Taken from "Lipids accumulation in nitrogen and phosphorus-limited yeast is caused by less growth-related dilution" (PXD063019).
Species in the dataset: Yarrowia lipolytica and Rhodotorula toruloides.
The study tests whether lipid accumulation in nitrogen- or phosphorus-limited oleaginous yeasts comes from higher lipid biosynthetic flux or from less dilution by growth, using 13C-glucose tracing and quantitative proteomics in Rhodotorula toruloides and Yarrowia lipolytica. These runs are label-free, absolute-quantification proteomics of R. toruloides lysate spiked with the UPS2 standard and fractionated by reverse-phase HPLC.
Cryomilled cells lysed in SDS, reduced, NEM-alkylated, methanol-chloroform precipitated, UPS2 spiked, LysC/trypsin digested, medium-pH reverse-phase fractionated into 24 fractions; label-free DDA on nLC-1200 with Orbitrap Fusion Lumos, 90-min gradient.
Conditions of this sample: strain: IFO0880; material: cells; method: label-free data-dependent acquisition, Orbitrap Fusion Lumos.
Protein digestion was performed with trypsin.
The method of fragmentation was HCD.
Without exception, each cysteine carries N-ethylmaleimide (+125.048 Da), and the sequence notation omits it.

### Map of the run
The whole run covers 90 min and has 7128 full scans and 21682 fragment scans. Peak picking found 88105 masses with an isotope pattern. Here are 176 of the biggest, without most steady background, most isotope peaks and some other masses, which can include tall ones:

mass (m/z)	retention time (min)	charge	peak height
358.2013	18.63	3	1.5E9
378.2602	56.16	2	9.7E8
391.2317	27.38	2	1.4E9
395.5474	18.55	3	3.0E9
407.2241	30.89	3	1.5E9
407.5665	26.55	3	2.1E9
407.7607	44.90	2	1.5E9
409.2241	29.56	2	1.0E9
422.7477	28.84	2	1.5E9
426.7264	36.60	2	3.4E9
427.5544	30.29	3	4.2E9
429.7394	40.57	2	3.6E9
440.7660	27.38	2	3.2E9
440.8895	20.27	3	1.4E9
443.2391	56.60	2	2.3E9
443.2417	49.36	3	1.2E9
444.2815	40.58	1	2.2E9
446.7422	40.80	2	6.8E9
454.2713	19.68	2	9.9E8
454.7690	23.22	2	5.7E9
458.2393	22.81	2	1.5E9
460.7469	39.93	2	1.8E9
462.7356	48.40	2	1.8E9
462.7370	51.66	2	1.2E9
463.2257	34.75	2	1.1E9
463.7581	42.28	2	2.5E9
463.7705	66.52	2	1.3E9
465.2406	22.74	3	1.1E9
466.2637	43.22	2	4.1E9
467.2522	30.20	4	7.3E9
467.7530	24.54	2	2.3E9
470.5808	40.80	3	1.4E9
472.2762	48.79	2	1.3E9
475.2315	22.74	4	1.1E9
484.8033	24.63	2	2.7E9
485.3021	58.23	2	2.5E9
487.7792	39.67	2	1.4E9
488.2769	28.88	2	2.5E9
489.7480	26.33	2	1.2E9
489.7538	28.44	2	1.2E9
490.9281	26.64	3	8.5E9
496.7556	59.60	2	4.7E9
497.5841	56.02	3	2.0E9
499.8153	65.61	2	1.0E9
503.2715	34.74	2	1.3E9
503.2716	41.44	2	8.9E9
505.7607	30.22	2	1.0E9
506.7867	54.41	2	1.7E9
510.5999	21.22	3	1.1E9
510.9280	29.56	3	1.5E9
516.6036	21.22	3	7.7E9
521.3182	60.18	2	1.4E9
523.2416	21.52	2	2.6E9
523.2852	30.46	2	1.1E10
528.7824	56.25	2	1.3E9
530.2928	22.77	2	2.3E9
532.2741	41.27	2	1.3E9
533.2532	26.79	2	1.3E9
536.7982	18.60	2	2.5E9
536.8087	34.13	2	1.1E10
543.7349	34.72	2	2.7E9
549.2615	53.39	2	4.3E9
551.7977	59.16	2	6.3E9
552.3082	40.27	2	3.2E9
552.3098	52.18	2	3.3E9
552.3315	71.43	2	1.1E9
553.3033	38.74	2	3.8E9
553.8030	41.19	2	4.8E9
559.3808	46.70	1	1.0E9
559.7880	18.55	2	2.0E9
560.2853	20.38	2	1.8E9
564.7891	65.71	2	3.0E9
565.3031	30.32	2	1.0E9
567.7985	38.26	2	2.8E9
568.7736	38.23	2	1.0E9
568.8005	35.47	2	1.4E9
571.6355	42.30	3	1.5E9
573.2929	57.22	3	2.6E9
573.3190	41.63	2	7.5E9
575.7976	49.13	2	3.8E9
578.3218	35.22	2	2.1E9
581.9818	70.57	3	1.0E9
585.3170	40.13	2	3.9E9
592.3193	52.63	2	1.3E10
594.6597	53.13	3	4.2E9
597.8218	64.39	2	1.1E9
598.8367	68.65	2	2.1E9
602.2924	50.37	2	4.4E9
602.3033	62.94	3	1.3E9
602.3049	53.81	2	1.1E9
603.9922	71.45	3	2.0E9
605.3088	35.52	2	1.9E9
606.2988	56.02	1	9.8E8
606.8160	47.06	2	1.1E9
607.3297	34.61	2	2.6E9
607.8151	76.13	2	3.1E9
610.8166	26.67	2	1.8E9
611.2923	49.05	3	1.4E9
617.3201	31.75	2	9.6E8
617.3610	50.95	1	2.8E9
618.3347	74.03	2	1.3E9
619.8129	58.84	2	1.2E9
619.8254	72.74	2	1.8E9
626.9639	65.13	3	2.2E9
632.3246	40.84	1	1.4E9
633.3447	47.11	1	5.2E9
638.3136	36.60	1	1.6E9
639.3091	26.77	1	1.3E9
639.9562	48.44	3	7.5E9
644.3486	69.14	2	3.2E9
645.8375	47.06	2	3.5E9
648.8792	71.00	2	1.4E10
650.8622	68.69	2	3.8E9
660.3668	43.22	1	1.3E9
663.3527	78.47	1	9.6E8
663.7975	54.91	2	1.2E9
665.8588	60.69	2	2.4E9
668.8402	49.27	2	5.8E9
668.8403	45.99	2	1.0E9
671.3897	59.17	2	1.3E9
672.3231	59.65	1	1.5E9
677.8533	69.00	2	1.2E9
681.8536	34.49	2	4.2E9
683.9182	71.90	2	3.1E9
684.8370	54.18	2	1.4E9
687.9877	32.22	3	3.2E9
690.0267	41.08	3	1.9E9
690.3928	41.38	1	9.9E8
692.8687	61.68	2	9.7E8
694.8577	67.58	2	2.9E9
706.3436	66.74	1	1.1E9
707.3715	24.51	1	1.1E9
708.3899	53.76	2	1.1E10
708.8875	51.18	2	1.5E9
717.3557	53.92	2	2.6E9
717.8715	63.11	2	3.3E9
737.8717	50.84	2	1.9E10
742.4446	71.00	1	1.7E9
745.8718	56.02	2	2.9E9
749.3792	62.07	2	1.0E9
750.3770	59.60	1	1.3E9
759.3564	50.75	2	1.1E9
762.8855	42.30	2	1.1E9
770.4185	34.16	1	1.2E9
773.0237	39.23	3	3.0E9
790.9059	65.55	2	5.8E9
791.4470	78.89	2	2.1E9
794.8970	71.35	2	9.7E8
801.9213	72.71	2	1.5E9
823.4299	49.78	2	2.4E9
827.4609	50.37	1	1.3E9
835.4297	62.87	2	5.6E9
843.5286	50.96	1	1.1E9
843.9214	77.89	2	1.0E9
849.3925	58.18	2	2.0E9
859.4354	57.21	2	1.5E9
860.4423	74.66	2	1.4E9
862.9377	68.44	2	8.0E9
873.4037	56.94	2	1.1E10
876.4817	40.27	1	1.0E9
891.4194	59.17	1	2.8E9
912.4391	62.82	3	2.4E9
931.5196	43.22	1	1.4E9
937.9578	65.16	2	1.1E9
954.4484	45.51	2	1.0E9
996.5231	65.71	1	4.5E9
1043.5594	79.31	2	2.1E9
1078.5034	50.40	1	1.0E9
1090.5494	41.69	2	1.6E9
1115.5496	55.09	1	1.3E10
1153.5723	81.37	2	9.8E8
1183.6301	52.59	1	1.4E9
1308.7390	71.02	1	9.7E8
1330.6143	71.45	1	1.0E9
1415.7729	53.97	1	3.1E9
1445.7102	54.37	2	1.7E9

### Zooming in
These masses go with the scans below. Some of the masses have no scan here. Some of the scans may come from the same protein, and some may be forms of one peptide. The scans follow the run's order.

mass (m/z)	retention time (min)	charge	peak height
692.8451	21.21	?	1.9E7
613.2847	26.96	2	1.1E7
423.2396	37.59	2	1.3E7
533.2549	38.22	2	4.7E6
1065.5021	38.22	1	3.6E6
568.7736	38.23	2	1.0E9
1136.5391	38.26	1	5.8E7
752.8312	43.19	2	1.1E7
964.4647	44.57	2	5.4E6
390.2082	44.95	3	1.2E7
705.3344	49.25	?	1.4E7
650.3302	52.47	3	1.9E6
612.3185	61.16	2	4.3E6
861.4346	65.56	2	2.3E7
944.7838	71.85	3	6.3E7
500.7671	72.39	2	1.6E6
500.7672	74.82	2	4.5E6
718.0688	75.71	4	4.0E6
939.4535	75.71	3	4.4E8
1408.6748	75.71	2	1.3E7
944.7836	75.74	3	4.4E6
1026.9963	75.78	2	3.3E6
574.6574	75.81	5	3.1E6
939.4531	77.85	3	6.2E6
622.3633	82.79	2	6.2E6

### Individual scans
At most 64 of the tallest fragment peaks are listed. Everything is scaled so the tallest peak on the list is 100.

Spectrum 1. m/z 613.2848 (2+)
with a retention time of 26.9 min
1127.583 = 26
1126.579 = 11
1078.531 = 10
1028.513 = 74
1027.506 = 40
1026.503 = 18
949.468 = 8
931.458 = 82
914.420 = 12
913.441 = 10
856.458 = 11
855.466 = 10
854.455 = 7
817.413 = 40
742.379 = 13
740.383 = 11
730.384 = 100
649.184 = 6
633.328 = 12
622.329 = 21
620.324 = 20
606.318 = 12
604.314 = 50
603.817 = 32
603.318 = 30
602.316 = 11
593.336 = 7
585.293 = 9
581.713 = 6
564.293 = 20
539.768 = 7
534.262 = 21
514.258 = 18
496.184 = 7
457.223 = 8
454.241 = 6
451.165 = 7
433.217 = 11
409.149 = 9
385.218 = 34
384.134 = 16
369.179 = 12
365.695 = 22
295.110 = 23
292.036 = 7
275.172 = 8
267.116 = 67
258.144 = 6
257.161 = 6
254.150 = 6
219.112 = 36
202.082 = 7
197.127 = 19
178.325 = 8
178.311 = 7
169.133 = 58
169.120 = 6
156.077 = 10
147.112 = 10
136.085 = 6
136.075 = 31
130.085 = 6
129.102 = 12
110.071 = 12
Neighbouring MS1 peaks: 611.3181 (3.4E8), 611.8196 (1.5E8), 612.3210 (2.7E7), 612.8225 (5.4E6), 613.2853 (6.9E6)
Peak annotations: y7 (730.38), y9 (931.46), a2 (267.12), y8 (817.41), Imm-Y (136.08), b2 (295.11), y7 2+ (365.70), y5 (534.26), y9-NH3 (914.42), y6 (633.33), y4 (433.22), y9-H2O (913.44), b3 (409.15), y9-H2O 2+ (457.22), b4 (496.18)
Sequence: YMNSPVTSNGR
Conf.: 99%
Source protein: RHTO0S02e05754g1_1 (FGENESH: predicted gene_8.310, A0A061AHU5)

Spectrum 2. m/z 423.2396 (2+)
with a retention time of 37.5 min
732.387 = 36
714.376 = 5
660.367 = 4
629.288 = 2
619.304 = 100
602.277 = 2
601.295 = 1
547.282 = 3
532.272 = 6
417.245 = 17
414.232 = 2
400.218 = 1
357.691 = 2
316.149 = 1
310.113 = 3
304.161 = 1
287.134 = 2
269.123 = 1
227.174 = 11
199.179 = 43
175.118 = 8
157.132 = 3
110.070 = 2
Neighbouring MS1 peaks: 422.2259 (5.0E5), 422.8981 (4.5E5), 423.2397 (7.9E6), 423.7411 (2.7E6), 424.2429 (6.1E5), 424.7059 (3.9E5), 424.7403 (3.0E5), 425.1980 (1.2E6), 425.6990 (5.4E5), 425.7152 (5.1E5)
Peak annotations: y5 (619.30), a2 (199.18), y6 (732.39), y3 (417.25), b2 (227.17), y1 (175.12), y4 (532.27), y6-H2O (714.38), y2-NH3 (287.13), prec-H2O 2+ (414.23), y5-NH3 (602.28), y6-H2O 2+ (357.69), y5-H2O (601.30), internal LSD (316.15), y2 (304.16), y3-NH3 (400.22)
Sequence: ILSDLER
Conf.: 50%
Also possible: LLSDLER, probability 50%
The I/L forms fit the peaks equally well.
Source protein: CCR4-NOT transcriptional complex subunit CAF120 (Rt10032_c02g0962, A0A511KAB9)

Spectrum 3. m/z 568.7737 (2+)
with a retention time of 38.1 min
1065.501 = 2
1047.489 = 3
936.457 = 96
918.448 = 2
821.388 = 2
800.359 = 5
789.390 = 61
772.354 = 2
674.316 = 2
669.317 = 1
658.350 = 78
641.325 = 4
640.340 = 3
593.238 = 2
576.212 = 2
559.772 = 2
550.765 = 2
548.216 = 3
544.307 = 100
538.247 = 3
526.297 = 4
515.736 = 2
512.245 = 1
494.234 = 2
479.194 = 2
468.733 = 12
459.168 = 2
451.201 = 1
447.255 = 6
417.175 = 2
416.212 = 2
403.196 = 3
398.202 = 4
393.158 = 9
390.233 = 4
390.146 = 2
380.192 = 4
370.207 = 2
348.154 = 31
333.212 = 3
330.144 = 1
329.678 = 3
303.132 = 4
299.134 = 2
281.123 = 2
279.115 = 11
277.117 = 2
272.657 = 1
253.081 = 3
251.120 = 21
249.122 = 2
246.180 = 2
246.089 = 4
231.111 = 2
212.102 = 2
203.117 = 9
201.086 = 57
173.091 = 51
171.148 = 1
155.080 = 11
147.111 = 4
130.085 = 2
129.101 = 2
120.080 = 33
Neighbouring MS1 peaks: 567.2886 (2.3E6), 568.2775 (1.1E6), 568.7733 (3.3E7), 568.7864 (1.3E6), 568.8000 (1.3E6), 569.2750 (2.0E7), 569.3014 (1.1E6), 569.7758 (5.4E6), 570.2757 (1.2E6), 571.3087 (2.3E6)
Peak annotations: y6 (544.31), y9 (936.46), y7 (658.35), y8 (789.39), b2 (201.09), a2 (173.09), Imm-F (120.08), b3 (348.15), internal FM-CO (251.12), y9 2+ (468.73), internal FM (279.12), internal PG (155.08), internal FMN (393.16), y5 (447.26), y6-H2O (526.30), y7-NH3 (641.33), y4 (390.23), internal MN (246.09), y1 (147.11), internal PGGSV (398.20), y7-H2O (640.34), y10-H2O (1047.49), y7 2+ (329.68), y3 (333.21), b5 (593.24), internal EF-CO (249.12), internal PGGS (299.13), y10 (1065.50), y2 (246.18), b4 (479.19), internal EF (277.12), prec-H2O 2+ (559.77), y9-H2O (918.45), b5-NH3 (576.21), y1-H2O (129.10), internal NP (212.10), y1-NH3 (130.09), y6 2+ (272.66), a4 (451.20), b3-H2O (330.14)
Sequence: AEFMNPGGSVK
Conf.: 99%
Source protein: Cysteine synthase 1 (AAT19DRAFT_12031, A0A2T0AF42)

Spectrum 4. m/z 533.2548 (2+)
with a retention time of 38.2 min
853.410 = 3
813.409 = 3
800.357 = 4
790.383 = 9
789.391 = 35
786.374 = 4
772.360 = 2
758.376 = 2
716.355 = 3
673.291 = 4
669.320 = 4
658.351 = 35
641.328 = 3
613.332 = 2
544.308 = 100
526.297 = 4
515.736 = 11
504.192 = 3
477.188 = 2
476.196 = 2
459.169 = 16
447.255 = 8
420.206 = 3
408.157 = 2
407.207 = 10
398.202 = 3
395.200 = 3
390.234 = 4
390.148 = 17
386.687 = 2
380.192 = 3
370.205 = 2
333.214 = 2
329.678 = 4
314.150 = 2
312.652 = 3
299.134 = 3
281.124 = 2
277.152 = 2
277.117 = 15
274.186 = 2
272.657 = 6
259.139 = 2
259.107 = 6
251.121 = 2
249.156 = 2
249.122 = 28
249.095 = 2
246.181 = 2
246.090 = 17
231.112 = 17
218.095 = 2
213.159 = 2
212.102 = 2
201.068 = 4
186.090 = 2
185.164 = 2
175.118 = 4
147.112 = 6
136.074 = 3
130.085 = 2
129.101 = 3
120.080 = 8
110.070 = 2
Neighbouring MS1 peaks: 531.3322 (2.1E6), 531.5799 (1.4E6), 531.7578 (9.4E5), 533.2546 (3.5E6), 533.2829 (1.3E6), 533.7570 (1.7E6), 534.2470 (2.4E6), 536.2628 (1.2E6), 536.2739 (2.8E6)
Against scan 3, the neutral mass is about 71.04 Da lighter. The two peak together, so the shorter may have broken off the longer in the ion source. The peaks in common include that scan's y3, y4, y5, y6, y6 2+, y7, y7 2+ and y8. Shifted by that mass: that scan's b3 to 277.12 (b2 here), b4 to 408.16 (b3 here).
Peak annotations: y6 (544.31), y7 (658.35), y8 (789.39), a2 (249.12), internal MN (246.09), b3-H2O (390.15), b2 (277.12), y5 (447.26), Imm-F (120.08), b2-H2O (259.11), y6 2+ (272.66), y1 (147.11), y7 2+ (329.68), y4 (390.23), y6-H2O (526.30), internal PGGSV (398.20), y1-H2O (129.10), y7-NH3 (641.33), b4-H2O (504.19), y8 2+ (395.20), internal PGGS (299.13), y1-NH3 (130.09), internal NP (212.10), b3 (408.16), y8-NH3 (772.36), internal MN-CO (218.10), y8-NH3 2+ (386.69), y3 (333.21), y2 (246.18)
Sequence: EFMNPGGSVK
Conf.: 99%
Source protein: Cysteine synthase 1 (AAT19DRAFT_12031, A0A2T0AF42)

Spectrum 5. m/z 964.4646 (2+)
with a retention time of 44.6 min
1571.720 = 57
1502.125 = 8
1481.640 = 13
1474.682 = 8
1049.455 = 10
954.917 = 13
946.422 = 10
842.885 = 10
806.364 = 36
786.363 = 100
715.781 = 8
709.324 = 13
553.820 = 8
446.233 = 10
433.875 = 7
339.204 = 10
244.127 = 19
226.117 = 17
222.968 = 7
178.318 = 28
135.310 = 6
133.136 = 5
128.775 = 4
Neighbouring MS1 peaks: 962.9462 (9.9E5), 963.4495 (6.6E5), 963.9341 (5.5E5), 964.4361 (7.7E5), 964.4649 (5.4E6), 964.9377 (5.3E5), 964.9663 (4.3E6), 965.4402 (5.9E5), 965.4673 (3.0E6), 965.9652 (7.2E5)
Peak annotations: y16 2+ (786.36), y16 (1571.72), b3 (244.13), b3-H2O (226.12), y14 2+ (709.32), b4-H2O (339.20), y10 (1049.46), y15 (1474.68)
Sequence: AATIPGPAAESNGEADSLEK
Conf.: 90%
Source protein: BY PROTMAP: gi|472582362|gb|EMS20054.1| zip-like iron-zinc transporter [Rhodosporidium toruloides NP11] gi|647400266|emb|CDR45578.1| RHTO0S11e02168g1_1 [Rhodosporidium toruloides] (FGENESH: predicted gene_3.78, A0A0K3CEY7)

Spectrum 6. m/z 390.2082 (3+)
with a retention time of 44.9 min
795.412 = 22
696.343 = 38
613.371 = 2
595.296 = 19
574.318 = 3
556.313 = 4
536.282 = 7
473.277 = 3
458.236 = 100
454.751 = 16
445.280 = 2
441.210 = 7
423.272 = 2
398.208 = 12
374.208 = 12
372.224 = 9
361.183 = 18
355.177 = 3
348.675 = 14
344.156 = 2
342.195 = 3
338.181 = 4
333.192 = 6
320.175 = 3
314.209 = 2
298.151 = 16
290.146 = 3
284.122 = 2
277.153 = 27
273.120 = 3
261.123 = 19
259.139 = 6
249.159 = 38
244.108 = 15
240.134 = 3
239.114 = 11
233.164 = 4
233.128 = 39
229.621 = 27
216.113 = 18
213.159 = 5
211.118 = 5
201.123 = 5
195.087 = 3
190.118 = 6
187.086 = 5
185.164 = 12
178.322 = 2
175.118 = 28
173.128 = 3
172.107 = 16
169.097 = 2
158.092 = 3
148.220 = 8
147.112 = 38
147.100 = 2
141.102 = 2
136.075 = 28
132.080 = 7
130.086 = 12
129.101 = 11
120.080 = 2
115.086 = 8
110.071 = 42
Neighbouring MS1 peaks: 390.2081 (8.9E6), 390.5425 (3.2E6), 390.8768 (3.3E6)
Peak annotations: no ion series assigned
Sequence: no peptide assigned

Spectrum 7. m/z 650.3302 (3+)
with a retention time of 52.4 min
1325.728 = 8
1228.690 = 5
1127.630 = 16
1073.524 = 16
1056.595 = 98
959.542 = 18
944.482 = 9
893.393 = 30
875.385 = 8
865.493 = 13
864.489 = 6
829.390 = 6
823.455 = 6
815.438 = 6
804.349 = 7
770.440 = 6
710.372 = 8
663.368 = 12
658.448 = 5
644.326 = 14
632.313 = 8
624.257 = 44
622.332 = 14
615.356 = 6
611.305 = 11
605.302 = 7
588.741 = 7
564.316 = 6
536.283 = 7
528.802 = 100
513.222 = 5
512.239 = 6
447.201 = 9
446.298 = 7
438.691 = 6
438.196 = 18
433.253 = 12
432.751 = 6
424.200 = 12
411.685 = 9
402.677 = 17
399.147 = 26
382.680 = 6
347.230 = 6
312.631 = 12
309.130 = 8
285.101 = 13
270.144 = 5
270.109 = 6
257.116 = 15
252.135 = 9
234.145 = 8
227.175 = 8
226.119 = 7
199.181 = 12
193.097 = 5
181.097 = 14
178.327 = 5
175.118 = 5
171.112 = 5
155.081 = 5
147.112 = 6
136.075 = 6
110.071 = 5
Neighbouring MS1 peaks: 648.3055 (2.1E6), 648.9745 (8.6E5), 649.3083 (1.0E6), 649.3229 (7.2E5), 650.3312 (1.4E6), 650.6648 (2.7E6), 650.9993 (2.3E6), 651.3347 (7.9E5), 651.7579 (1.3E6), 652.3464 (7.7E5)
Peak annotations: y10 2+ (528.80), y10 (1056.60), b5 (624.26), b8 (893.39), b3 (399.15), y9 (959.54), b8-H2O 2+ (438.20), b7-H2O 2+ (402.68), y11 (1127.63), prec-H2O 3+ (644.33), b2 (285.10), b5 2+ (312.63), y13 2+ (663.37), internal PGDELV (611.31), b8 2+ (447.20), b7 2+ (411.69), internal PTA-H2O (252.14), y13 (1325.73), y2 (234.15), b8-H2O (875.39), y4 (446.30), b7-H2O (804.35), internal PQ (226.12), b8-CH4SO (829.39), y11 2+ (564.32), y3 (347.23), y1 (147.11), b8-NH3 2+ (438.69), internal PGDEL (512.24), internal PGD (270.11), Imm-H (110.07), y6 (658.45), y12 (1228.69), internal PTA (270.14), internal PG (155.08)
Sequence: M(+15.99)HNPQPTAPGDELVVLSK
Conf.: 70%
Also possible: MH(+15.99)NPQPTAPGDELVVLSK, probability 25%
The fragments leave the site open.
Source protein: ATP-NAD kinase-like domain-containing protein (FGENESH: predicted gene_12.289, A0A0K3CMT6)

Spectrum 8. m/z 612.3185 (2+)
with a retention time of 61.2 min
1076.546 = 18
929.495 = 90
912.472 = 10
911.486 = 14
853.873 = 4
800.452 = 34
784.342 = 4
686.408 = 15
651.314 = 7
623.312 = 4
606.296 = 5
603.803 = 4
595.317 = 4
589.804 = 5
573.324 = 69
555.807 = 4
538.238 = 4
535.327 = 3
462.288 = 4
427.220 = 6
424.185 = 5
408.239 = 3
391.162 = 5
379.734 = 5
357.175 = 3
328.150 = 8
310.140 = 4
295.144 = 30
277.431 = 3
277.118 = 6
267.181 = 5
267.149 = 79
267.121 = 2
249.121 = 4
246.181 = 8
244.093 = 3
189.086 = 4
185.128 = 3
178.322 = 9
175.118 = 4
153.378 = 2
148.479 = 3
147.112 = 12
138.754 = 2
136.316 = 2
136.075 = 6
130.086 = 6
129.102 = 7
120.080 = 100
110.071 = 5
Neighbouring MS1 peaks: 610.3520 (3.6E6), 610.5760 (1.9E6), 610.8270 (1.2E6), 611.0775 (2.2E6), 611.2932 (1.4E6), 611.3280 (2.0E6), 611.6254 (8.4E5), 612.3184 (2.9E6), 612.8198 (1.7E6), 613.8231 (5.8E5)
Peak annotations: Imm-F (120.08), y8 (929.50), a2 (267.15), y5 (573.32), y7 (800.45), b2 (295.14), y6 (686.41), y8-H2O (911.49), y1 (147.11), y8-NH3 (912.47), internal PTE (328.15), y2 (246.18), b5 (651.31), y1-H2O (129.10), internal FE (277.12), internal PTEV (427.22), y1-NH3 (130.09), b3 (424.19), internal FEN (391.16), prec-NH3 2+ (603.80), internal PTE-H2O (310.14), internal FE-CO (249.12), internal ENL (357.18), internal EN (244.09)
Sequence: FFENLPTEVK
Conf.: 99%
Source protein: CCR4-NOT transcriptional complex subunit CAF120 (Rt10032_c02g0962, A0A511KAB9)

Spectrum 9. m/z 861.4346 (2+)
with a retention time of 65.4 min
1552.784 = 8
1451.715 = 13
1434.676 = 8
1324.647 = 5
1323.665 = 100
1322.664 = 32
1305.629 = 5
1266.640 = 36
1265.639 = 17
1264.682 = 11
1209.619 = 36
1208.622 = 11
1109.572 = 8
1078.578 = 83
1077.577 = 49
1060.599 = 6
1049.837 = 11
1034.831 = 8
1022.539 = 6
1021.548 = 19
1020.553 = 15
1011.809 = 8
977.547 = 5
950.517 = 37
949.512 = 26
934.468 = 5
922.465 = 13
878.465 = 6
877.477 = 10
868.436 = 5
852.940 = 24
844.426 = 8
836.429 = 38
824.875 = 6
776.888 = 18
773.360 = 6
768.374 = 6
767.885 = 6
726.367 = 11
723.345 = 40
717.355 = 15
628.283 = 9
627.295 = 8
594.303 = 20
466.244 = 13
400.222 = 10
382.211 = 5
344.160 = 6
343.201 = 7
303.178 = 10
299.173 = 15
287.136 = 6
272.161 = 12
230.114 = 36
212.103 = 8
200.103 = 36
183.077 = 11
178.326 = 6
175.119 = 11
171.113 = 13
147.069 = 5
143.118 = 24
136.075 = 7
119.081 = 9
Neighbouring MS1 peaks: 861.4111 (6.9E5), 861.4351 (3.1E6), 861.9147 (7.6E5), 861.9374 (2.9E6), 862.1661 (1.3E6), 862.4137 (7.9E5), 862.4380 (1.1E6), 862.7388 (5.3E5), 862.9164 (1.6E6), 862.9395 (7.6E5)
Peak annotations: y9 (1077.58), y5 (723.35), y6 (836.43), y12 (1322.66), y7 (949.51), prec-NH3 2+ (852.94), a2 (143.12), y4 (594.30), y8 13C (1021.55), y11 (1265.64), y8 (1020.55), y13-NH3 2+ (717.36), b2 (171.11), y3 (466.24), b3 (272.16), y10 (1208.62), y1 (175.12), y2 (303.18), b4 (400.22), b7-NH3 (628.28), b7-H2O (627.30), internal ITQ (343.20), Imm-Y (136.08), y14-NH3 2+ (767.89), internal TQG (287.14), b9 (773.36), internal TQGG (344.16), b10-H2O (868.44), b4-H2O (382.21), y12-NH3 (1305.63)
Sequence: GITQGGMGALIEQYQR
Conf.: 65%
Also possible: GLTQGGMGALIEQYQR, probability 35%
The I/L forms fit the peaks equally well.
Source protein: Acyl-CoA dehydrogenase (FGENESH: predicted gene_8.485, A0A0K3CGH7)

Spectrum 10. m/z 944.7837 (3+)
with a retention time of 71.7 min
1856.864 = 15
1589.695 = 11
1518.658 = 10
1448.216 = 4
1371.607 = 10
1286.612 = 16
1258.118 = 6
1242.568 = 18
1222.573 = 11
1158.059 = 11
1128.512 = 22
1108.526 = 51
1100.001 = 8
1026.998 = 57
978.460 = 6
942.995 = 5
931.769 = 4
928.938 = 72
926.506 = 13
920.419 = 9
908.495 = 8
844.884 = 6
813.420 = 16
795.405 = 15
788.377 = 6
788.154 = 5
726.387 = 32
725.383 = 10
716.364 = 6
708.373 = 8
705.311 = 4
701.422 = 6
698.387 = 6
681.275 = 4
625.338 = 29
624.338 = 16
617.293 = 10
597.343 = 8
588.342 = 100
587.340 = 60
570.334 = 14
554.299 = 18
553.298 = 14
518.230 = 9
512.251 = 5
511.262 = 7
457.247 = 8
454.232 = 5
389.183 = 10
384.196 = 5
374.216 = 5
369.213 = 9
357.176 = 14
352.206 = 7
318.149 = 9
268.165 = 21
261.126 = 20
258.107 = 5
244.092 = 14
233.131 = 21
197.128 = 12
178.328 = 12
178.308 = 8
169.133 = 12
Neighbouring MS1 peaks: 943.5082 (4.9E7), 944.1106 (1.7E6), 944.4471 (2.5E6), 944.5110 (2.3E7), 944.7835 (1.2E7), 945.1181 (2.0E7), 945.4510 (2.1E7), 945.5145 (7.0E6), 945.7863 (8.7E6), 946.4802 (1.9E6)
Peak annotations: y16 2+ (928.94), y18 2+ (1027.00), y19 2+ (1108.53), y9 (1128.51), internal VPA (268.17), a2 (233.13), b2 (261.13), y10 (1242.57), y23 2+ (1286.61), y16 (1856.86), internal EN (244.09), b6-CH4SO (553.30), internal GAEV (357.18), b2-CH4SO (197.13), y21 2+ (1222.57), y20 2+ (1158.06), y13 (1589.70), b6 (617.29), y12 (1518.66), b4 (389.18), y11 (1371.61), b3 (318.15), y16-NH3 2+ (920.42), b5 (518.23), internal YPVP (457.25), y19-NH3 2+ (1100.00), y17 2+ (978.46), y22 2+ (1258.12), y6 (788.38), b7-CH4SO (716.36), y14 2+ (844.88), y3 (374.22), b5-CH4SO (454.23), internal GAE (258.11)
Sequence: M(+15.99)LGAEVYPVPAVAFENPENYNHQAR
Conf.: 99%
Source protein: Cysteine synthase 1 (AAT19DRAFT_12031, A0A2T0AF42)

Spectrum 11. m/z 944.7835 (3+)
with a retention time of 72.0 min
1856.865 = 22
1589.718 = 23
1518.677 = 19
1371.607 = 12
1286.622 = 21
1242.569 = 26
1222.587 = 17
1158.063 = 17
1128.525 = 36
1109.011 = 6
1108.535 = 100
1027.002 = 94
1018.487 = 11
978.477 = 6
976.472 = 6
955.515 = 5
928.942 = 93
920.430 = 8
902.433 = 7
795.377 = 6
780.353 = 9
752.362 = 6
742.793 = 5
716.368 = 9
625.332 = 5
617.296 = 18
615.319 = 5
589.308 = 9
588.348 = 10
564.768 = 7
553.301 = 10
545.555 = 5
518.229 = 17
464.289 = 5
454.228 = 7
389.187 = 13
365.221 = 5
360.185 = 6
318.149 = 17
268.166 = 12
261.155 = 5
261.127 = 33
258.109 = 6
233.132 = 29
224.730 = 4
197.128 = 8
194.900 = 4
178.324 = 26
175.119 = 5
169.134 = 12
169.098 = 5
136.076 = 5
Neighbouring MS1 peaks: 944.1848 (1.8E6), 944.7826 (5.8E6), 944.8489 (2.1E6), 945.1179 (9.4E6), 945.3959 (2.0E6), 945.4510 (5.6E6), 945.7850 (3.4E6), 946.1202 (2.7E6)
Same precursor as scan 10 and at about the same time. The peaks in common include that scan's y16, y16 2+, y17 2+, y18 2+, y19 2+, y20 2+, y21 2+ and y23 2+.
Peak annotations: y19 2+ (1108.54), y18 2+ (1027.00), y16 2+ (928.94), y9 (1128.53), b2 (261.13), a2 (233.13), y10 (1242.57), y13 (1589.72), y16 (1856.87), y23 2+ (1286.62), y12 (1518.68), b6 (617.30), b3 (318.15), y20 2+ (1158.06), b5 (518.23), y21 2+ (1222.59), b4 (389.19), internal VPA (268.17), y11 (1371.61), y18-NH3 2+ (1018.49), b6-CH4SO (553.30), b7-CH4SO (716.37), b7 (780.35), b2-CH4SO (197.13), y16-NH3 2+ (920.43), y7 (902.43), y9 2+ (564.77), b5-CH4SO (454.23), internal GAE (258.11), y17 2+ (978.48), a7 (752.36), b9 (976.47), internal PAVAFE (615.32), y1 (175.12), internal PA (169.10), internal PVPA (365.22), internal PVPAV (464.29), Imm-Y (136.08)
Sequence: M(+15.99)LGAEVYPVPAVAFENPENYNHQAR
Conf.: 99%
Source protein: Cysteine synthase 1 (AAT19DRAFT_12031, A0A2T0AF42)

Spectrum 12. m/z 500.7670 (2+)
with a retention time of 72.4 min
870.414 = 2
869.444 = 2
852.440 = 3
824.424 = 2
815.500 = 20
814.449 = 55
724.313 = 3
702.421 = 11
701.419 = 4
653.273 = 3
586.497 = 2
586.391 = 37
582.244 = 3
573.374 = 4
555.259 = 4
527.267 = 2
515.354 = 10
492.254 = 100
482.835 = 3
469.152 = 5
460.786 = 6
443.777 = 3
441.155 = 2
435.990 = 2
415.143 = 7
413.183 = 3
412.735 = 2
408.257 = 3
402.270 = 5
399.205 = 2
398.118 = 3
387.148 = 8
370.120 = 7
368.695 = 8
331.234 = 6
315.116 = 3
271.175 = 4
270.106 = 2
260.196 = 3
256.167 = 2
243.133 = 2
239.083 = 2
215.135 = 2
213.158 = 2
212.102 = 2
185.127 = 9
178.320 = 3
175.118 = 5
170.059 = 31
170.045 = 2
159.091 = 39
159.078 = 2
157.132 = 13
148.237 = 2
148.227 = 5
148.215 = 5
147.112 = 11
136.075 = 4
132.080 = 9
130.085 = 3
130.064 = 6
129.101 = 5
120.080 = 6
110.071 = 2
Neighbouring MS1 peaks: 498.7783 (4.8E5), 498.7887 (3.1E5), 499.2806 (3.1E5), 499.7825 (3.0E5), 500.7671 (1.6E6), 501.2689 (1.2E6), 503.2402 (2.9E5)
Peak annotations: prec-NH3 2+ (492.25), y7 (814.45), Imm-W (159.09), y6 (586.39), internal AL-CO (157.13), y1 (147.11), y5 (515.35), internal AL (185.13), a2 (387.15), b2 (415.14), y3 (331.23), y4 (402.27), y1-H2O (129.10), y1-NH3 (130.09), y2 (260.20), internal CAL (413.18), internal ALA (256.17)
Sequence: WCALAALK
Conf.: 99%
Source protein: ATP-NAD kinase-like domain-containing protein (FGENESH: predicted gene_12.289, A0A0K3CMT6)

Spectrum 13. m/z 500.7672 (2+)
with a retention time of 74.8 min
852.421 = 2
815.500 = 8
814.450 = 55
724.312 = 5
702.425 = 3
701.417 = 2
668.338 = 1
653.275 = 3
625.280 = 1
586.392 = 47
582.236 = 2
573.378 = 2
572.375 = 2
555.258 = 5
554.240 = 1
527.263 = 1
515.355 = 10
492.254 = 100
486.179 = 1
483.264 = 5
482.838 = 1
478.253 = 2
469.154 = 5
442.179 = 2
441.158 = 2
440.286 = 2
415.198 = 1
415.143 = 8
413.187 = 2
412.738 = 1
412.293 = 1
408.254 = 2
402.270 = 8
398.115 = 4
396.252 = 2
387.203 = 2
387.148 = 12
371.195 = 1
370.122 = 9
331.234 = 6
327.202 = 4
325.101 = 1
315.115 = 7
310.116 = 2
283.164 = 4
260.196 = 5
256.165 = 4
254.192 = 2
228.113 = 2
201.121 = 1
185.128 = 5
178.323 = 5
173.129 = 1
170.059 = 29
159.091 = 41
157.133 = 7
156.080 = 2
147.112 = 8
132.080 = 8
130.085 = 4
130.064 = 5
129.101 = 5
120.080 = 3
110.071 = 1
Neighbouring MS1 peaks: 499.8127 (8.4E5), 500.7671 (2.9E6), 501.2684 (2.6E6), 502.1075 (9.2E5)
Same precursor as scan 12, but 2 min later. The peaks in common include that scan's b2, y1, y2, y3, y4, y5, y6 and y7.
Peak annotations: prec-NH3 2+ (492.25), y7 (814.45), y6 (586.39), Imm-W (159.09), a2 (387.15), y5 (515.36), y1 (147.11), y4 (402.27), b2 (415.14), internal AL-CO (157.13), y3 (331.23), y2 (260.20), y1-H2O (129.10), internal AL (185.13), internal ALA (256.17), internal ALAA (327.20), y1-NH3 (130.09), internal CAL (413.19), b3 (486.18)
Sequence: WCALAALK
Conf.: 99%
Source protein: ATP-NAD kinase-like domain-containing protein (FGENESH: predicted gene_12.289, A0A0K3CMT6)

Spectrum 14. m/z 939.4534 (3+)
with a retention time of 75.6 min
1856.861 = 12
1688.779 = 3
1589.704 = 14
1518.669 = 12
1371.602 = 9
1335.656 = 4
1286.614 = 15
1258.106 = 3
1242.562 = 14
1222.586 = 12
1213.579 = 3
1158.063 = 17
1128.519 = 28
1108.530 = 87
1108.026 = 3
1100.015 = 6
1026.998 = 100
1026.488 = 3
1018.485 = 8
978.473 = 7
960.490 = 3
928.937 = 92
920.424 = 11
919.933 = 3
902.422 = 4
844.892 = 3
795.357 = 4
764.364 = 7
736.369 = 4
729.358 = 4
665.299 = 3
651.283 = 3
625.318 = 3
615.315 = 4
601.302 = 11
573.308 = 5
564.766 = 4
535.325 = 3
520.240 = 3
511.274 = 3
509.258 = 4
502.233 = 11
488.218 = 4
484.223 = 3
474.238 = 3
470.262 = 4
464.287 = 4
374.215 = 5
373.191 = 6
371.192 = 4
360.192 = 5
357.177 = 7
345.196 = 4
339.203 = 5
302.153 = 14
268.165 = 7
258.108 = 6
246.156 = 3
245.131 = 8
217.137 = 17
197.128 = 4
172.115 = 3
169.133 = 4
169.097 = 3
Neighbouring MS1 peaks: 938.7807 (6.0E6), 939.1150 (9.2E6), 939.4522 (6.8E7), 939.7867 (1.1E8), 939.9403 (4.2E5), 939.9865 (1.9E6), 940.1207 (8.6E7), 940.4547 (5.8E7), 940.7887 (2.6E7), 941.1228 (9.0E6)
Relative to scan 11, the neutral mass is about 15.99 Da lighter. The peaks in common include that scan's y16, y16 2+, y17 2+, y18 2+, y19 2+, y20 2+, y21 2+ and y23 2+. Moved by the same mass: scan 11's b2 to 245.13, b3 to 302.15, b4 to 373.19, b5 to 502.23, b6 to 601.30.
Peak annotations: y18 2+ (1027.00), y16 2+ (928.94), y19 2+ (1108.53), y9 (1128.52), y20 2+ (1158.06), a2 (217.14), y23 2+ (1286.61), y10 (1242.56), y13 (1589.70), b3 (302.15), y16 (1856.86), y21 2+ (1222.59), y12 (1518.67), y16-NH3 2+ (920.42), b6 (601.30), b5 (502.23), y11 (1371.60), y18-NH3 2+ (1018.49), b2 (245.13), internal GAEV (357.18), b7 (764.36), internal VPA (268.17), y17 2+ (978.47), b4 (373.19), internal GAE (258.11), y19-NH3 2+ (1100.02), y3 (374.22), a6 (573.31), internal PAVA (339.20), internal VYP (360.19), internal PAVAFE (615.32), internal PV (197.13), y7 (902.42), internal PV-CO (169.13), y13 2+ (795.36), internal PVPAV (464.29), internal FENP (488.22), y9 2+ (564.77), internal LGAE (371.19), a7 (736.37), a4 (345.20), y14 2+ (844.89), internal PA (169.10), y14 (1688.78), y16-H2O 2+ (919.93), a5 (474.24), y5 (625.32), b5-H2O (484.22), y2 (246.16), internal PVPAVA (535.33), b9 (960.49), y22 2+ (1258.11), y4 (511.27)
Sequence: MLGAEVYPVPAVAFENPENYNHQAR
Conf.: 99%
Source protein: Cysteine synthase 1 (AAT19DRAFT_12031, A0A2T0AF42)

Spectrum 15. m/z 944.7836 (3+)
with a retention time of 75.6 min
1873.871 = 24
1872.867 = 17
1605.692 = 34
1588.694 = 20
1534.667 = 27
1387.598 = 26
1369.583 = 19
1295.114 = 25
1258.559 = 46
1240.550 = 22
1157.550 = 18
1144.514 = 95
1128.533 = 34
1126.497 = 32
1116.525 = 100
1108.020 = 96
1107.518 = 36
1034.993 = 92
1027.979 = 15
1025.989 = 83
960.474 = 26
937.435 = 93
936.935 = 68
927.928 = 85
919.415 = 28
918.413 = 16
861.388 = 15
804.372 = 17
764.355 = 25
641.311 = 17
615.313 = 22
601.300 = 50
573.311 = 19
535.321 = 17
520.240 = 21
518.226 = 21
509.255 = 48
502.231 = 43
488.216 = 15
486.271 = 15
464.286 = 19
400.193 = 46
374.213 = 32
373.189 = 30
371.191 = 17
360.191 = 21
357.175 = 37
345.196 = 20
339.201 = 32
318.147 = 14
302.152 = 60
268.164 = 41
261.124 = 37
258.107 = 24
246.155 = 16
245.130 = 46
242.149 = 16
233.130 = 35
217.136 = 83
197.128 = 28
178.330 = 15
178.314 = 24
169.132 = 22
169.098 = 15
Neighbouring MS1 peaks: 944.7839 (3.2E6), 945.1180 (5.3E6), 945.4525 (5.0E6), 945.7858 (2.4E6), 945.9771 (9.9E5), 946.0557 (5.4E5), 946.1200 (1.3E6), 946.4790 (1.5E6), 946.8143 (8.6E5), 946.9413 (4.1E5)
Compared with scan 14, this peptide measures about 15.99 Da heavier. Recurring here: that scan's b3, b4, b5, b6, b7, b9, y2 and y3. Shifted by that mass: scan 14's y5 to 641.31, y7 to 918.41, y9 to 1144.51, y10 to 1258.56, y11 to 1387.60.
Peak annotations: y19 2+ (1116.53), y19-NH3 2+ (1108.02), y9 (1144.51), y16 2+ 13C (937.44), y18 2+ (1034.99), y16-H2O 2+ (927.93), a2 (217.14), y18-H2O 2+ (1025.99), y16 2+ (936.94), b3 (302.15), b6 (601.30), y4-H2O (509.26), b2 (245.13), y10 (1258.56), b5 (502.23), internal VPA (268.16), internal YP (261.12), internal GAEV (357.18), y19-H2O 2+ (1107.52), y13 (1605.69), y9-H2O (1126.50), y3 (374.21), internal PAVA (339.20), b4 (373.19), internal PV (197.13), y12 (1534.67), y11 (1387.60), b9 (960.47), b7 (764.36), internal GAE (258.11), y16 13C (1873.87), internal PV-CO (169.13), y10-H2O (1240.55), internal PAVAFE (615.31), internal VYP (360.19), y13-NH3 (1588.69), a4 (345.20), internal PVPAV (464.29), y11-H2O (1369.58), y20-NH3 2+ (1157.55), y6 (804.37), y5 (641.31), internal LGAE (371.19), y16 (1872.87), internal PVPAVA (535.32), y2 (246.16), y7 (918.41), internal LGA (242.15), internal FENP (488.22), internal PAVAF (486.27), internal PA (169.10)
Sequence: MLGAEVYPVPAVAFENPENYNH(+15.99)QAR
Conf.: 75%
Source protein: Cysteine synthase 1 (AAT19DRAFT_12031, A0A2T0AF42), if the peptide is right

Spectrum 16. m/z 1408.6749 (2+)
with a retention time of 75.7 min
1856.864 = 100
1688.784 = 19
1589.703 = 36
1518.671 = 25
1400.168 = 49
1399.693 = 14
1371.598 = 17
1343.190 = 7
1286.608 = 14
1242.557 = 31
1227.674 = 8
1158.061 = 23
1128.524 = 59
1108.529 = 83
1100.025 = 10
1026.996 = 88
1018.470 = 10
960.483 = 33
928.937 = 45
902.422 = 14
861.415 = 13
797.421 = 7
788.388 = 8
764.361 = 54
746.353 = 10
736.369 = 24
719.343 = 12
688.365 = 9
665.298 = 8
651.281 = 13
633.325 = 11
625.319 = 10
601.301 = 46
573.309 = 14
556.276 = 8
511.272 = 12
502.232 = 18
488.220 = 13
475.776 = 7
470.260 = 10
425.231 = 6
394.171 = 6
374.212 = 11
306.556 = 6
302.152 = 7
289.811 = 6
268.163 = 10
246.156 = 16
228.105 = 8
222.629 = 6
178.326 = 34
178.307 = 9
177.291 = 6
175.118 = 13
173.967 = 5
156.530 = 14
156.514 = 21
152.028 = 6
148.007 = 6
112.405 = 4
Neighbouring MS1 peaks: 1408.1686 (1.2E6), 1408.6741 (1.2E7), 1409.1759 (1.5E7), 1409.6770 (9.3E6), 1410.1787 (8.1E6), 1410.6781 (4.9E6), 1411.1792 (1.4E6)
Same neutral mass as scan 14, in a different charge state and at about the same time. Recurring here: that scan's y13, y14, y16, y16 2+, y18 2+, y19 2+, y20 2+ and y23 2+.
Peak annotations: y16 (1856.86), y18 2+ (1027.00), y19 2+ (1108.53), y9 (1128.52), b7 (764.36), prec-NH3 2+ (1400.17), b6 (601.30), y16 2+ (928.94), y13 (1589.70), b9 (960.48), y10 (1242.56), y12 (1518.67), a7 (736.37), y20 2+ (1158.06), y14 (1688.78), b5 (502.23), y11 (1371.60), y2 (246.16), y7 (902.42), a6 (573.31), y23 2+ (1286.61), y1 (175.12), b8 (861.42), y4 (511.27), y3 (374.21), y18-NH3 2+ (1018.47), b7-H2O (746.35), y19-NH3 2+ (1100.03), internal VPA (268.16), y5 (625.32), b3 (302.15)
Sequence: MLGAEVYPVPAVAFENPENYNHQAR
Conf.: 99%
Source protein: Cysteine synthase 1 (AAT19DRAFT_12031, A0A2T0AF42)

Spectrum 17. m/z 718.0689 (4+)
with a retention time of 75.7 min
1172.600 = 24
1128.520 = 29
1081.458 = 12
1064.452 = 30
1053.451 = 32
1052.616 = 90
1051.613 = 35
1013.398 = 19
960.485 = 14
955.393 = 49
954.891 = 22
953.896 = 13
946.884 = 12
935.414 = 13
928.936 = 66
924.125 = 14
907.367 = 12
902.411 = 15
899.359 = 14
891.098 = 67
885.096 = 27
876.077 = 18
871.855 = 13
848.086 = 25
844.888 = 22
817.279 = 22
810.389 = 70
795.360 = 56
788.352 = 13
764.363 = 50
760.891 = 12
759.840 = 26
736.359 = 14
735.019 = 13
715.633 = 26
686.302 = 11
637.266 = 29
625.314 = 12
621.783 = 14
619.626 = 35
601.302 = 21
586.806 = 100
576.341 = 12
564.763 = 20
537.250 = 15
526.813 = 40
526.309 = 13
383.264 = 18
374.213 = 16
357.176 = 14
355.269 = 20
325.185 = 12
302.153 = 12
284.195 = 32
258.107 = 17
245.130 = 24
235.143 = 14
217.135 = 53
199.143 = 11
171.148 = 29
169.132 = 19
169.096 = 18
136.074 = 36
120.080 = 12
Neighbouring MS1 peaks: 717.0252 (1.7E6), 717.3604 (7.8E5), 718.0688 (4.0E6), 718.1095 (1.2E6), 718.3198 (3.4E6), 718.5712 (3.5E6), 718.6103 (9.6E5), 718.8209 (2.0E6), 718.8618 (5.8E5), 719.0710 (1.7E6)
Peak annotations: no ion series assigned
Sequence: not identified

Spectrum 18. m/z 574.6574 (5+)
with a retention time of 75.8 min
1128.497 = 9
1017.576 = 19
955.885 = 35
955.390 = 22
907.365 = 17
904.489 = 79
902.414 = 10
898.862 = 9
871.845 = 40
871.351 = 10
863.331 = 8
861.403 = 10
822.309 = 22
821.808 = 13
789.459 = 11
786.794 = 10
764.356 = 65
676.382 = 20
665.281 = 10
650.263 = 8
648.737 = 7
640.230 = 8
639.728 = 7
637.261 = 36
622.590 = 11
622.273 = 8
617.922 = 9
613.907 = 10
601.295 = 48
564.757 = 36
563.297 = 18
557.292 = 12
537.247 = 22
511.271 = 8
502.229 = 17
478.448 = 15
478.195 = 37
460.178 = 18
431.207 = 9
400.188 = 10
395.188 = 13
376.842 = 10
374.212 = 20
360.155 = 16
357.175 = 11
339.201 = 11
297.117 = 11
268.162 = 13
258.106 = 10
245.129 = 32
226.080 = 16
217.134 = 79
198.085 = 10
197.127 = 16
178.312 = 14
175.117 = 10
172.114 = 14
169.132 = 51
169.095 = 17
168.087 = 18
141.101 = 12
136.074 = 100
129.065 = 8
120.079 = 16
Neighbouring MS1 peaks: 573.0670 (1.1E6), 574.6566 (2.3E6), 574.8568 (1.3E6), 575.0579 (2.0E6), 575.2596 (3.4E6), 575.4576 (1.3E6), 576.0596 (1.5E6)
Relative to scan 14, the neutral mass is about 52.91 Da heavier. Recurring here: that scan's b5, b6, b7, y3, y4, y7, y9 and y9 2+. Moved by the same mass, divided by the ion's charge: scan 14's y13 2+ to 821.81, y14 2+ to 871.35, y16 2+ to 955.39.
Peak annotations: Imm-Y (136.07), a2 (217.13), b7 (764.36), internal PV-CO (169.13), b6 (601.30), y16 3+ (637.26), y9 2+ (564.76), y16 2+ 13C (955.89), b2 (245.13), y13 2+ 13C (822.31), y16 2+ (955.39), y3 (374.21), internal PA (169.10), b5 (502.23), Imm-F (120.08), internal PV (197.13), y13 2+ (821.81), internal VPA (268.16), internal PA-CO (141.10), internal GAEV (357.18), internal PAVA (339.20), y1 (175.12), y7 (902.41), internal GAE (258.11), b8 (861.40), y9 3+ (376.84), y14 2+ (871.35), y9 (1128.50), y4 (511.27), internal GA (129.07)
Sequence: MLGAEVYPVPAVAFENPENYNHQAR and an iron(III) ion in place of three protons (+52.911 Da), position not fixed by the fragments
Conf.: 90%
Source protein: Cysteine synthase 1 (AAT19DRAFT_12031, A0A2T0AF42)

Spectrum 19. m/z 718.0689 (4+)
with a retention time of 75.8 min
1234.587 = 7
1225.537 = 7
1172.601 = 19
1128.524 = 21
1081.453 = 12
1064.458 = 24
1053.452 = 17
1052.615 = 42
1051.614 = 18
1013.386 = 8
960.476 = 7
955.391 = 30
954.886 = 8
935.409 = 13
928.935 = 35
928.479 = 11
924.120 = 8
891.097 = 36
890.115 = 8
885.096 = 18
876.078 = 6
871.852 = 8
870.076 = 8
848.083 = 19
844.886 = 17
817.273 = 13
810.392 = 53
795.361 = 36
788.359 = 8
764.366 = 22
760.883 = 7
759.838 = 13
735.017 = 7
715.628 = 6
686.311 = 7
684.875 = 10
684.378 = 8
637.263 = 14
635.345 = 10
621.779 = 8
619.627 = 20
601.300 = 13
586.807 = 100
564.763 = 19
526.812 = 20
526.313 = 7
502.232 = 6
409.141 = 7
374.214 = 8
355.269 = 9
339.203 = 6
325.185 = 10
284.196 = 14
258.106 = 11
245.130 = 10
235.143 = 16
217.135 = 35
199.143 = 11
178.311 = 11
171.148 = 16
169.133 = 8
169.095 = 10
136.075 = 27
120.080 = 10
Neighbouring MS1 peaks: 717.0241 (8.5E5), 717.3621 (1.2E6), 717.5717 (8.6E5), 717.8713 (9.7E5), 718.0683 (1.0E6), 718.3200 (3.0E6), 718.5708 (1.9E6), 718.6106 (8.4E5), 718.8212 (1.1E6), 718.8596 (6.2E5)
Peak annotations: no ion series assigned
Sequence: unknown

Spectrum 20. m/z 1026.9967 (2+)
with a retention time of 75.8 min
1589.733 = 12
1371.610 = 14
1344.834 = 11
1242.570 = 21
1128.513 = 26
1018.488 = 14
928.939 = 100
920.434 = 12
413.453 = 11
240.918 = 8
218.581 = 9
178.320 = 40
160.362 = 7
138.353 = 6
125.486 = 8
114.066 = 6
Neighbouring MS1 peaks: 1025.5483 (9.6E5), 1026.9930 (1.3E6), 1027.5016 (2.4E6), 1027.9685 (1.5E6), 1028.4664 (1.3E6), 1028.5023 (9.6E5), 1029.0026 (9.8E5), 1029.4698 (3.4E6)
Compared with scan 16, this peptide measures about 763.36 Da lighter. Shared peaks include scan 16's y9, y10, y11, y13 and y16 2+.
Peak annotations: y16 2+ (928.94), y9 (1128.51), y10 (1242.57), y11 (1371.61), prec-NH3 2+ (1018.49), y13 (1589.73), y16-NH3 2+ (920.43)
Sequence: PVPAVAFENPENYNHQAR
Conf.: 90%
Source protein: Cysteine synthase 1 (AAT19DRAFT_12031, A0A2T0AF42)

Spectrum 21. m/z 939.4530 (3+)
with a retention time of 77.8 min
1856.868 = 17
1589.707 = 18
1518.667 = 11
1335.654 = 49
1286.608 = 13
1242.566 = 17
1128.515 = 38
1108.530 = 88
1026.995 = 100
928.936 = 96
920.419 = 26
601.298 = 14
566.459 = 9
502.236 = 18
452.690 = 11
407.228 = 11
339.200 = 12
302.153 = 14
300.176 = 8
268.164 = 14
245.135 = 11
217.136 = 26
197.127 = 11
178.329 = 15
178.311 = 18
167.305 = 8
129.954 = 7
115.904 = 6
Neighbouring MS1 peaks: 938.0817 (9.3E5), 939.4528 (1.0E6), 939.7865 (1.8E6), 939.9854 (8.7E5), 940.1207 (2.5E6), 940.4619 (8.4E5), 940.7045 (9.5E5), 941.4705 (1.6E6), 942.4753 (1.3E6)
The same precursor as scan 14, but 2 min later. Recurring here: that scan's y10, y12, y13, y16, y16 2+, y18 2+, y19 2+ and y23 2+.
Peak annotations: y18 2+ (1027.00), y16 2+ (928.94), y19 2+ (1108.53), y9 (1128.52), y16-NH3 2+ (920.42), a2 (217.14), y13 (1589.71), b5 (502.24), y16 (1856.87), y10 (1242.57), b3 (302.15), internal VPA (268.16), b6 (601.30), y23 2+ (1286.61), internal PAVA (339.20), y12 (1518.67), internal PV (197.13), b2 (245.14)
Sequence: MLGAEVYPVPAVAFENPENYNHQAR
Conf.: 90%
Source protein: Cysteine synthase 1 (AAT19DRAFT_12031, A0A2T0AF42)

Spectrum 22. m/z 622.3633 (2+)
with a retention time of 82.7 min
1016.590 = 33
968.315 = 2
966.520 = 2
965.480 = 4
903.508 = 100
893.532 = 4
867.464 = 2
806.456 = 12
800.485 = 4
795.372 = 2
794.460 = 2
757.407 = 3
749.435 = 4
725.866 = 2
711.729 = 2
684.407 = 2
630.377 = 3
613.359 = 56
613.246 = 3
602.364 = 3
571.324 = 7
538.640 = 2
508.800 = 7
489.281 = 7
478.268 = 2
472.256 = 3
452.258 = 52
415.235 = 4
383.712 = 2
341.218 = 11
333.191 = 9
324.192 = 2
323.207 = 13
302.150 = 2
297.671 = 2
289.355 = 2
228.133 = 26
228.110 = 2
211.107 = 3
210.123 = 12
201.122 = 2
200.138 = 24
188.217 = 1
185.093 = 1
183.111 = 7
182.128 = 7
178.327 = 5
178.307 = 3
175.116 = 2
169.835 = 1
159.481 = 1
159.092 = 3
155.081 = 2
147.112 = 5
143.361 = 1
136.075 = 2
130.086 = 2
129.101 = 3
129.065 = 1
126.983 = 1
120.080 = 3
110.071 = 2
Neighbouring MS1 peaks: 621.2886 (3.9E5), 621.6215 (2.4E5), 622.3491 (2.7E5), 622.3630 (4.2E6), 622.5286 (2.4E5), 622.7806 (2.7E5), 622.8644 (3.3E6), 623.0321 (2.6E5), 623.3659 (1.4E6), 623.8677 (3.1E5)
Peak annotations: y8 (903.51), prec-H2O 2+ (613.36), y8 2+ (452.26), y9 (1016.59), b2 (228.13), a2 (200.14), b3-H2O (323.21), b2-H2O (210.12), y7 (806.46), b3 (341.22), y2 (333.19), internal PGFIGV (571.32), y4 (489.28), y9 2+ (508.80), y1 (147.11), y3-NH3 (415.24), b9-H2O (893.53), y6 (749.44), y5 (602.36), Imm-F (120.08), b2-NH3 (211.11), y4-NH3 (472.26), y1-H2O (129.10), Imm-W (159.09), b8-H2O (794.46), b5-NH3 (478.27), b3-NH3 (324.19), internal PG (155.08), internal PGF (302.15), y1-NH3 (130.09)
Sequence: QVLPGFIGVWK
Conf.: 99%
Source protein: C-3 sterol dehydrogenase (FGENESH: predicted gene_4.198, A0A0K3CH90)

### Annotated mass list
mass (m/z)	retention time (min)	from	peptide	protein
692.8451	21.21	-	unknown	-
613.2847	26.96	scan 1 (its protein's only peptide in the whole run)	YMNSPVTSNGR	RHTO0S02e05754g1_1 (A0A061AHU5) (rests on one peptide)
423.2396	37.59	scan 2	ILSDLER (I or L uncertain)	CCR4-NOT transcriptional complex subunit CAF120 (A0A511KAB9)
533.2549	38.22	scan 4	EFMNPGGSVK	Cysteine synthase 1 (A0A2T0AF42)
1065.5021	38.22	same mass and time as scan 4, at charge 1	EFMNPGGSVK	Cysteine synthase 1 (A0A2T0AF42)
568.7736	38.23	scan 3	AEFMNPGGSVK	Cysteine synthase 1 (A0A2T0AF42)
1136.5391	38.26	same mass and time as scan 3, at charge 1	AEFMNPGGSVK	Cysteine synthase 1 (A0A2T0AF42)
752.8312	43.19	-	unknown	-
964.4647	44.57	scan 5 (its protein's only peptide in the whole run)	AATIPGPAAESNGEADSLEK	BY PROTMAP: gi|472582362|gb|EMS20054.1| zip-like iron-zinc transporter [Rhodosporidium toruloides NP11] gi|647400266|emb|CDR45578.1| RHTO0S11e02168g1_1 [Rhodosporidium toruloides] (A0A0K3CEY7) (rests on one peptide)
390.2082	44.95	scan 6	unknown	-
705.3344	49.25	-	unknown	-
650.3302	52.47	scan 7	M(+15.99)HNPQPTAPGDELVVLSK (site uncertain)	ATP-NAD kinase-like domain-containing protein (A0A0K3CMT6)
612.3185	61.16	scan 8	FFENLPTEVK	CCR4-NOT transcriptional complex subunit CAF120 (A0A511KAB9)
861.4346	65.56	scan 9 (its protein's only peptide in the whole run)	GITQGGMGALIEQYQR (I or L uncertain)	Acyl-CoA dehydrogenase (A0A0K3CGH7) (rests on one peptide)
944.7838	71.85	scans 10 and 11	M(+15.99)LGAEVYPVPAVAFENPENYNHQAR	Cysteine synthase 1 (A0A2T0AF42)
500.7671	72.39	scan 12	WCALAALK	ATP-NAD kinase-like domain-containing protein (A0A0K3CMT6)
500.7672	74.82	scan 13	WCALAALK	ATP-NAD kinase-like domain-containing protein (A0A0K3CMT6)
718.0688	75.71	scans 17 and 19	unknown	-
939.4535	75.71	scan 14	MLGAEVYPVPAVAFENPENYNHQAR	Cysteine synthase 1 (A0A2T0AF42)
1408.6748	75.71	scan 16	MLGAEVYPVPAVAFENPENYNHQAR	Cysteine synthase 1 (A0A2T0AF42)
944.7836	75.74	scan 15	MLGAEVYPVPAVAFENPENYNH(+15.99)QAR (uncertain)	Cysteine synthase 1 (A0A2T0AF42), if the peptide is right
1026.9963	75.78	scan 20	PVPAVAFENPENYNHQAR	Cysteine synthase 1 (A0A2T0AF42)
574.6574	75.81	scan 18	MLGAEVYPVPAVAFENPENYNHQAR and an iron(III) ion in place of three protons (+52.911 Da), position not fixed by the fragments	Cysteine synthase 1 (A0A2T0AF42)
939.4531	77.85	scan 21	MLGAEVYPVPAVAFENPENYNHQAR	Cysteine synthase 1 (A0A2T0AF42)
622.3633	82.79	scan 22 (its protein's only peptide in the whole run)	QVLPGFIGVWK	C-3 sterol dehydrogenase (A0A0K3CH90) (rests on one peptide)

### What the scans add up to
- Scans 2 and 8: 2 peptides of CCR4-NOT transcriptional complex subunit CAF120 (Rt10032_c02g0962, A0A511KAB9). These scans cover residues 250-259 and 995-1001 of its 2998 residues.
- Scans 3, 4, 10, 11, 14, 16, 18, 20 and 21: 4 peptides of Cysteine synthase 1 (AAT19DRAFT_12031, A0A2T0AF42). These scans cover residues 79-89 and 153-177 of its 388 residues. Scan 15 may belong here too.
- Scans 7, 12 and 13: 2 peptides of ATP-NAD kinase-like domain-containing protein (FGENESH: predicted gene_12.289, A0A0K3CMT6). These scans cover residues 23-40 and 276-283 of its 582 residues.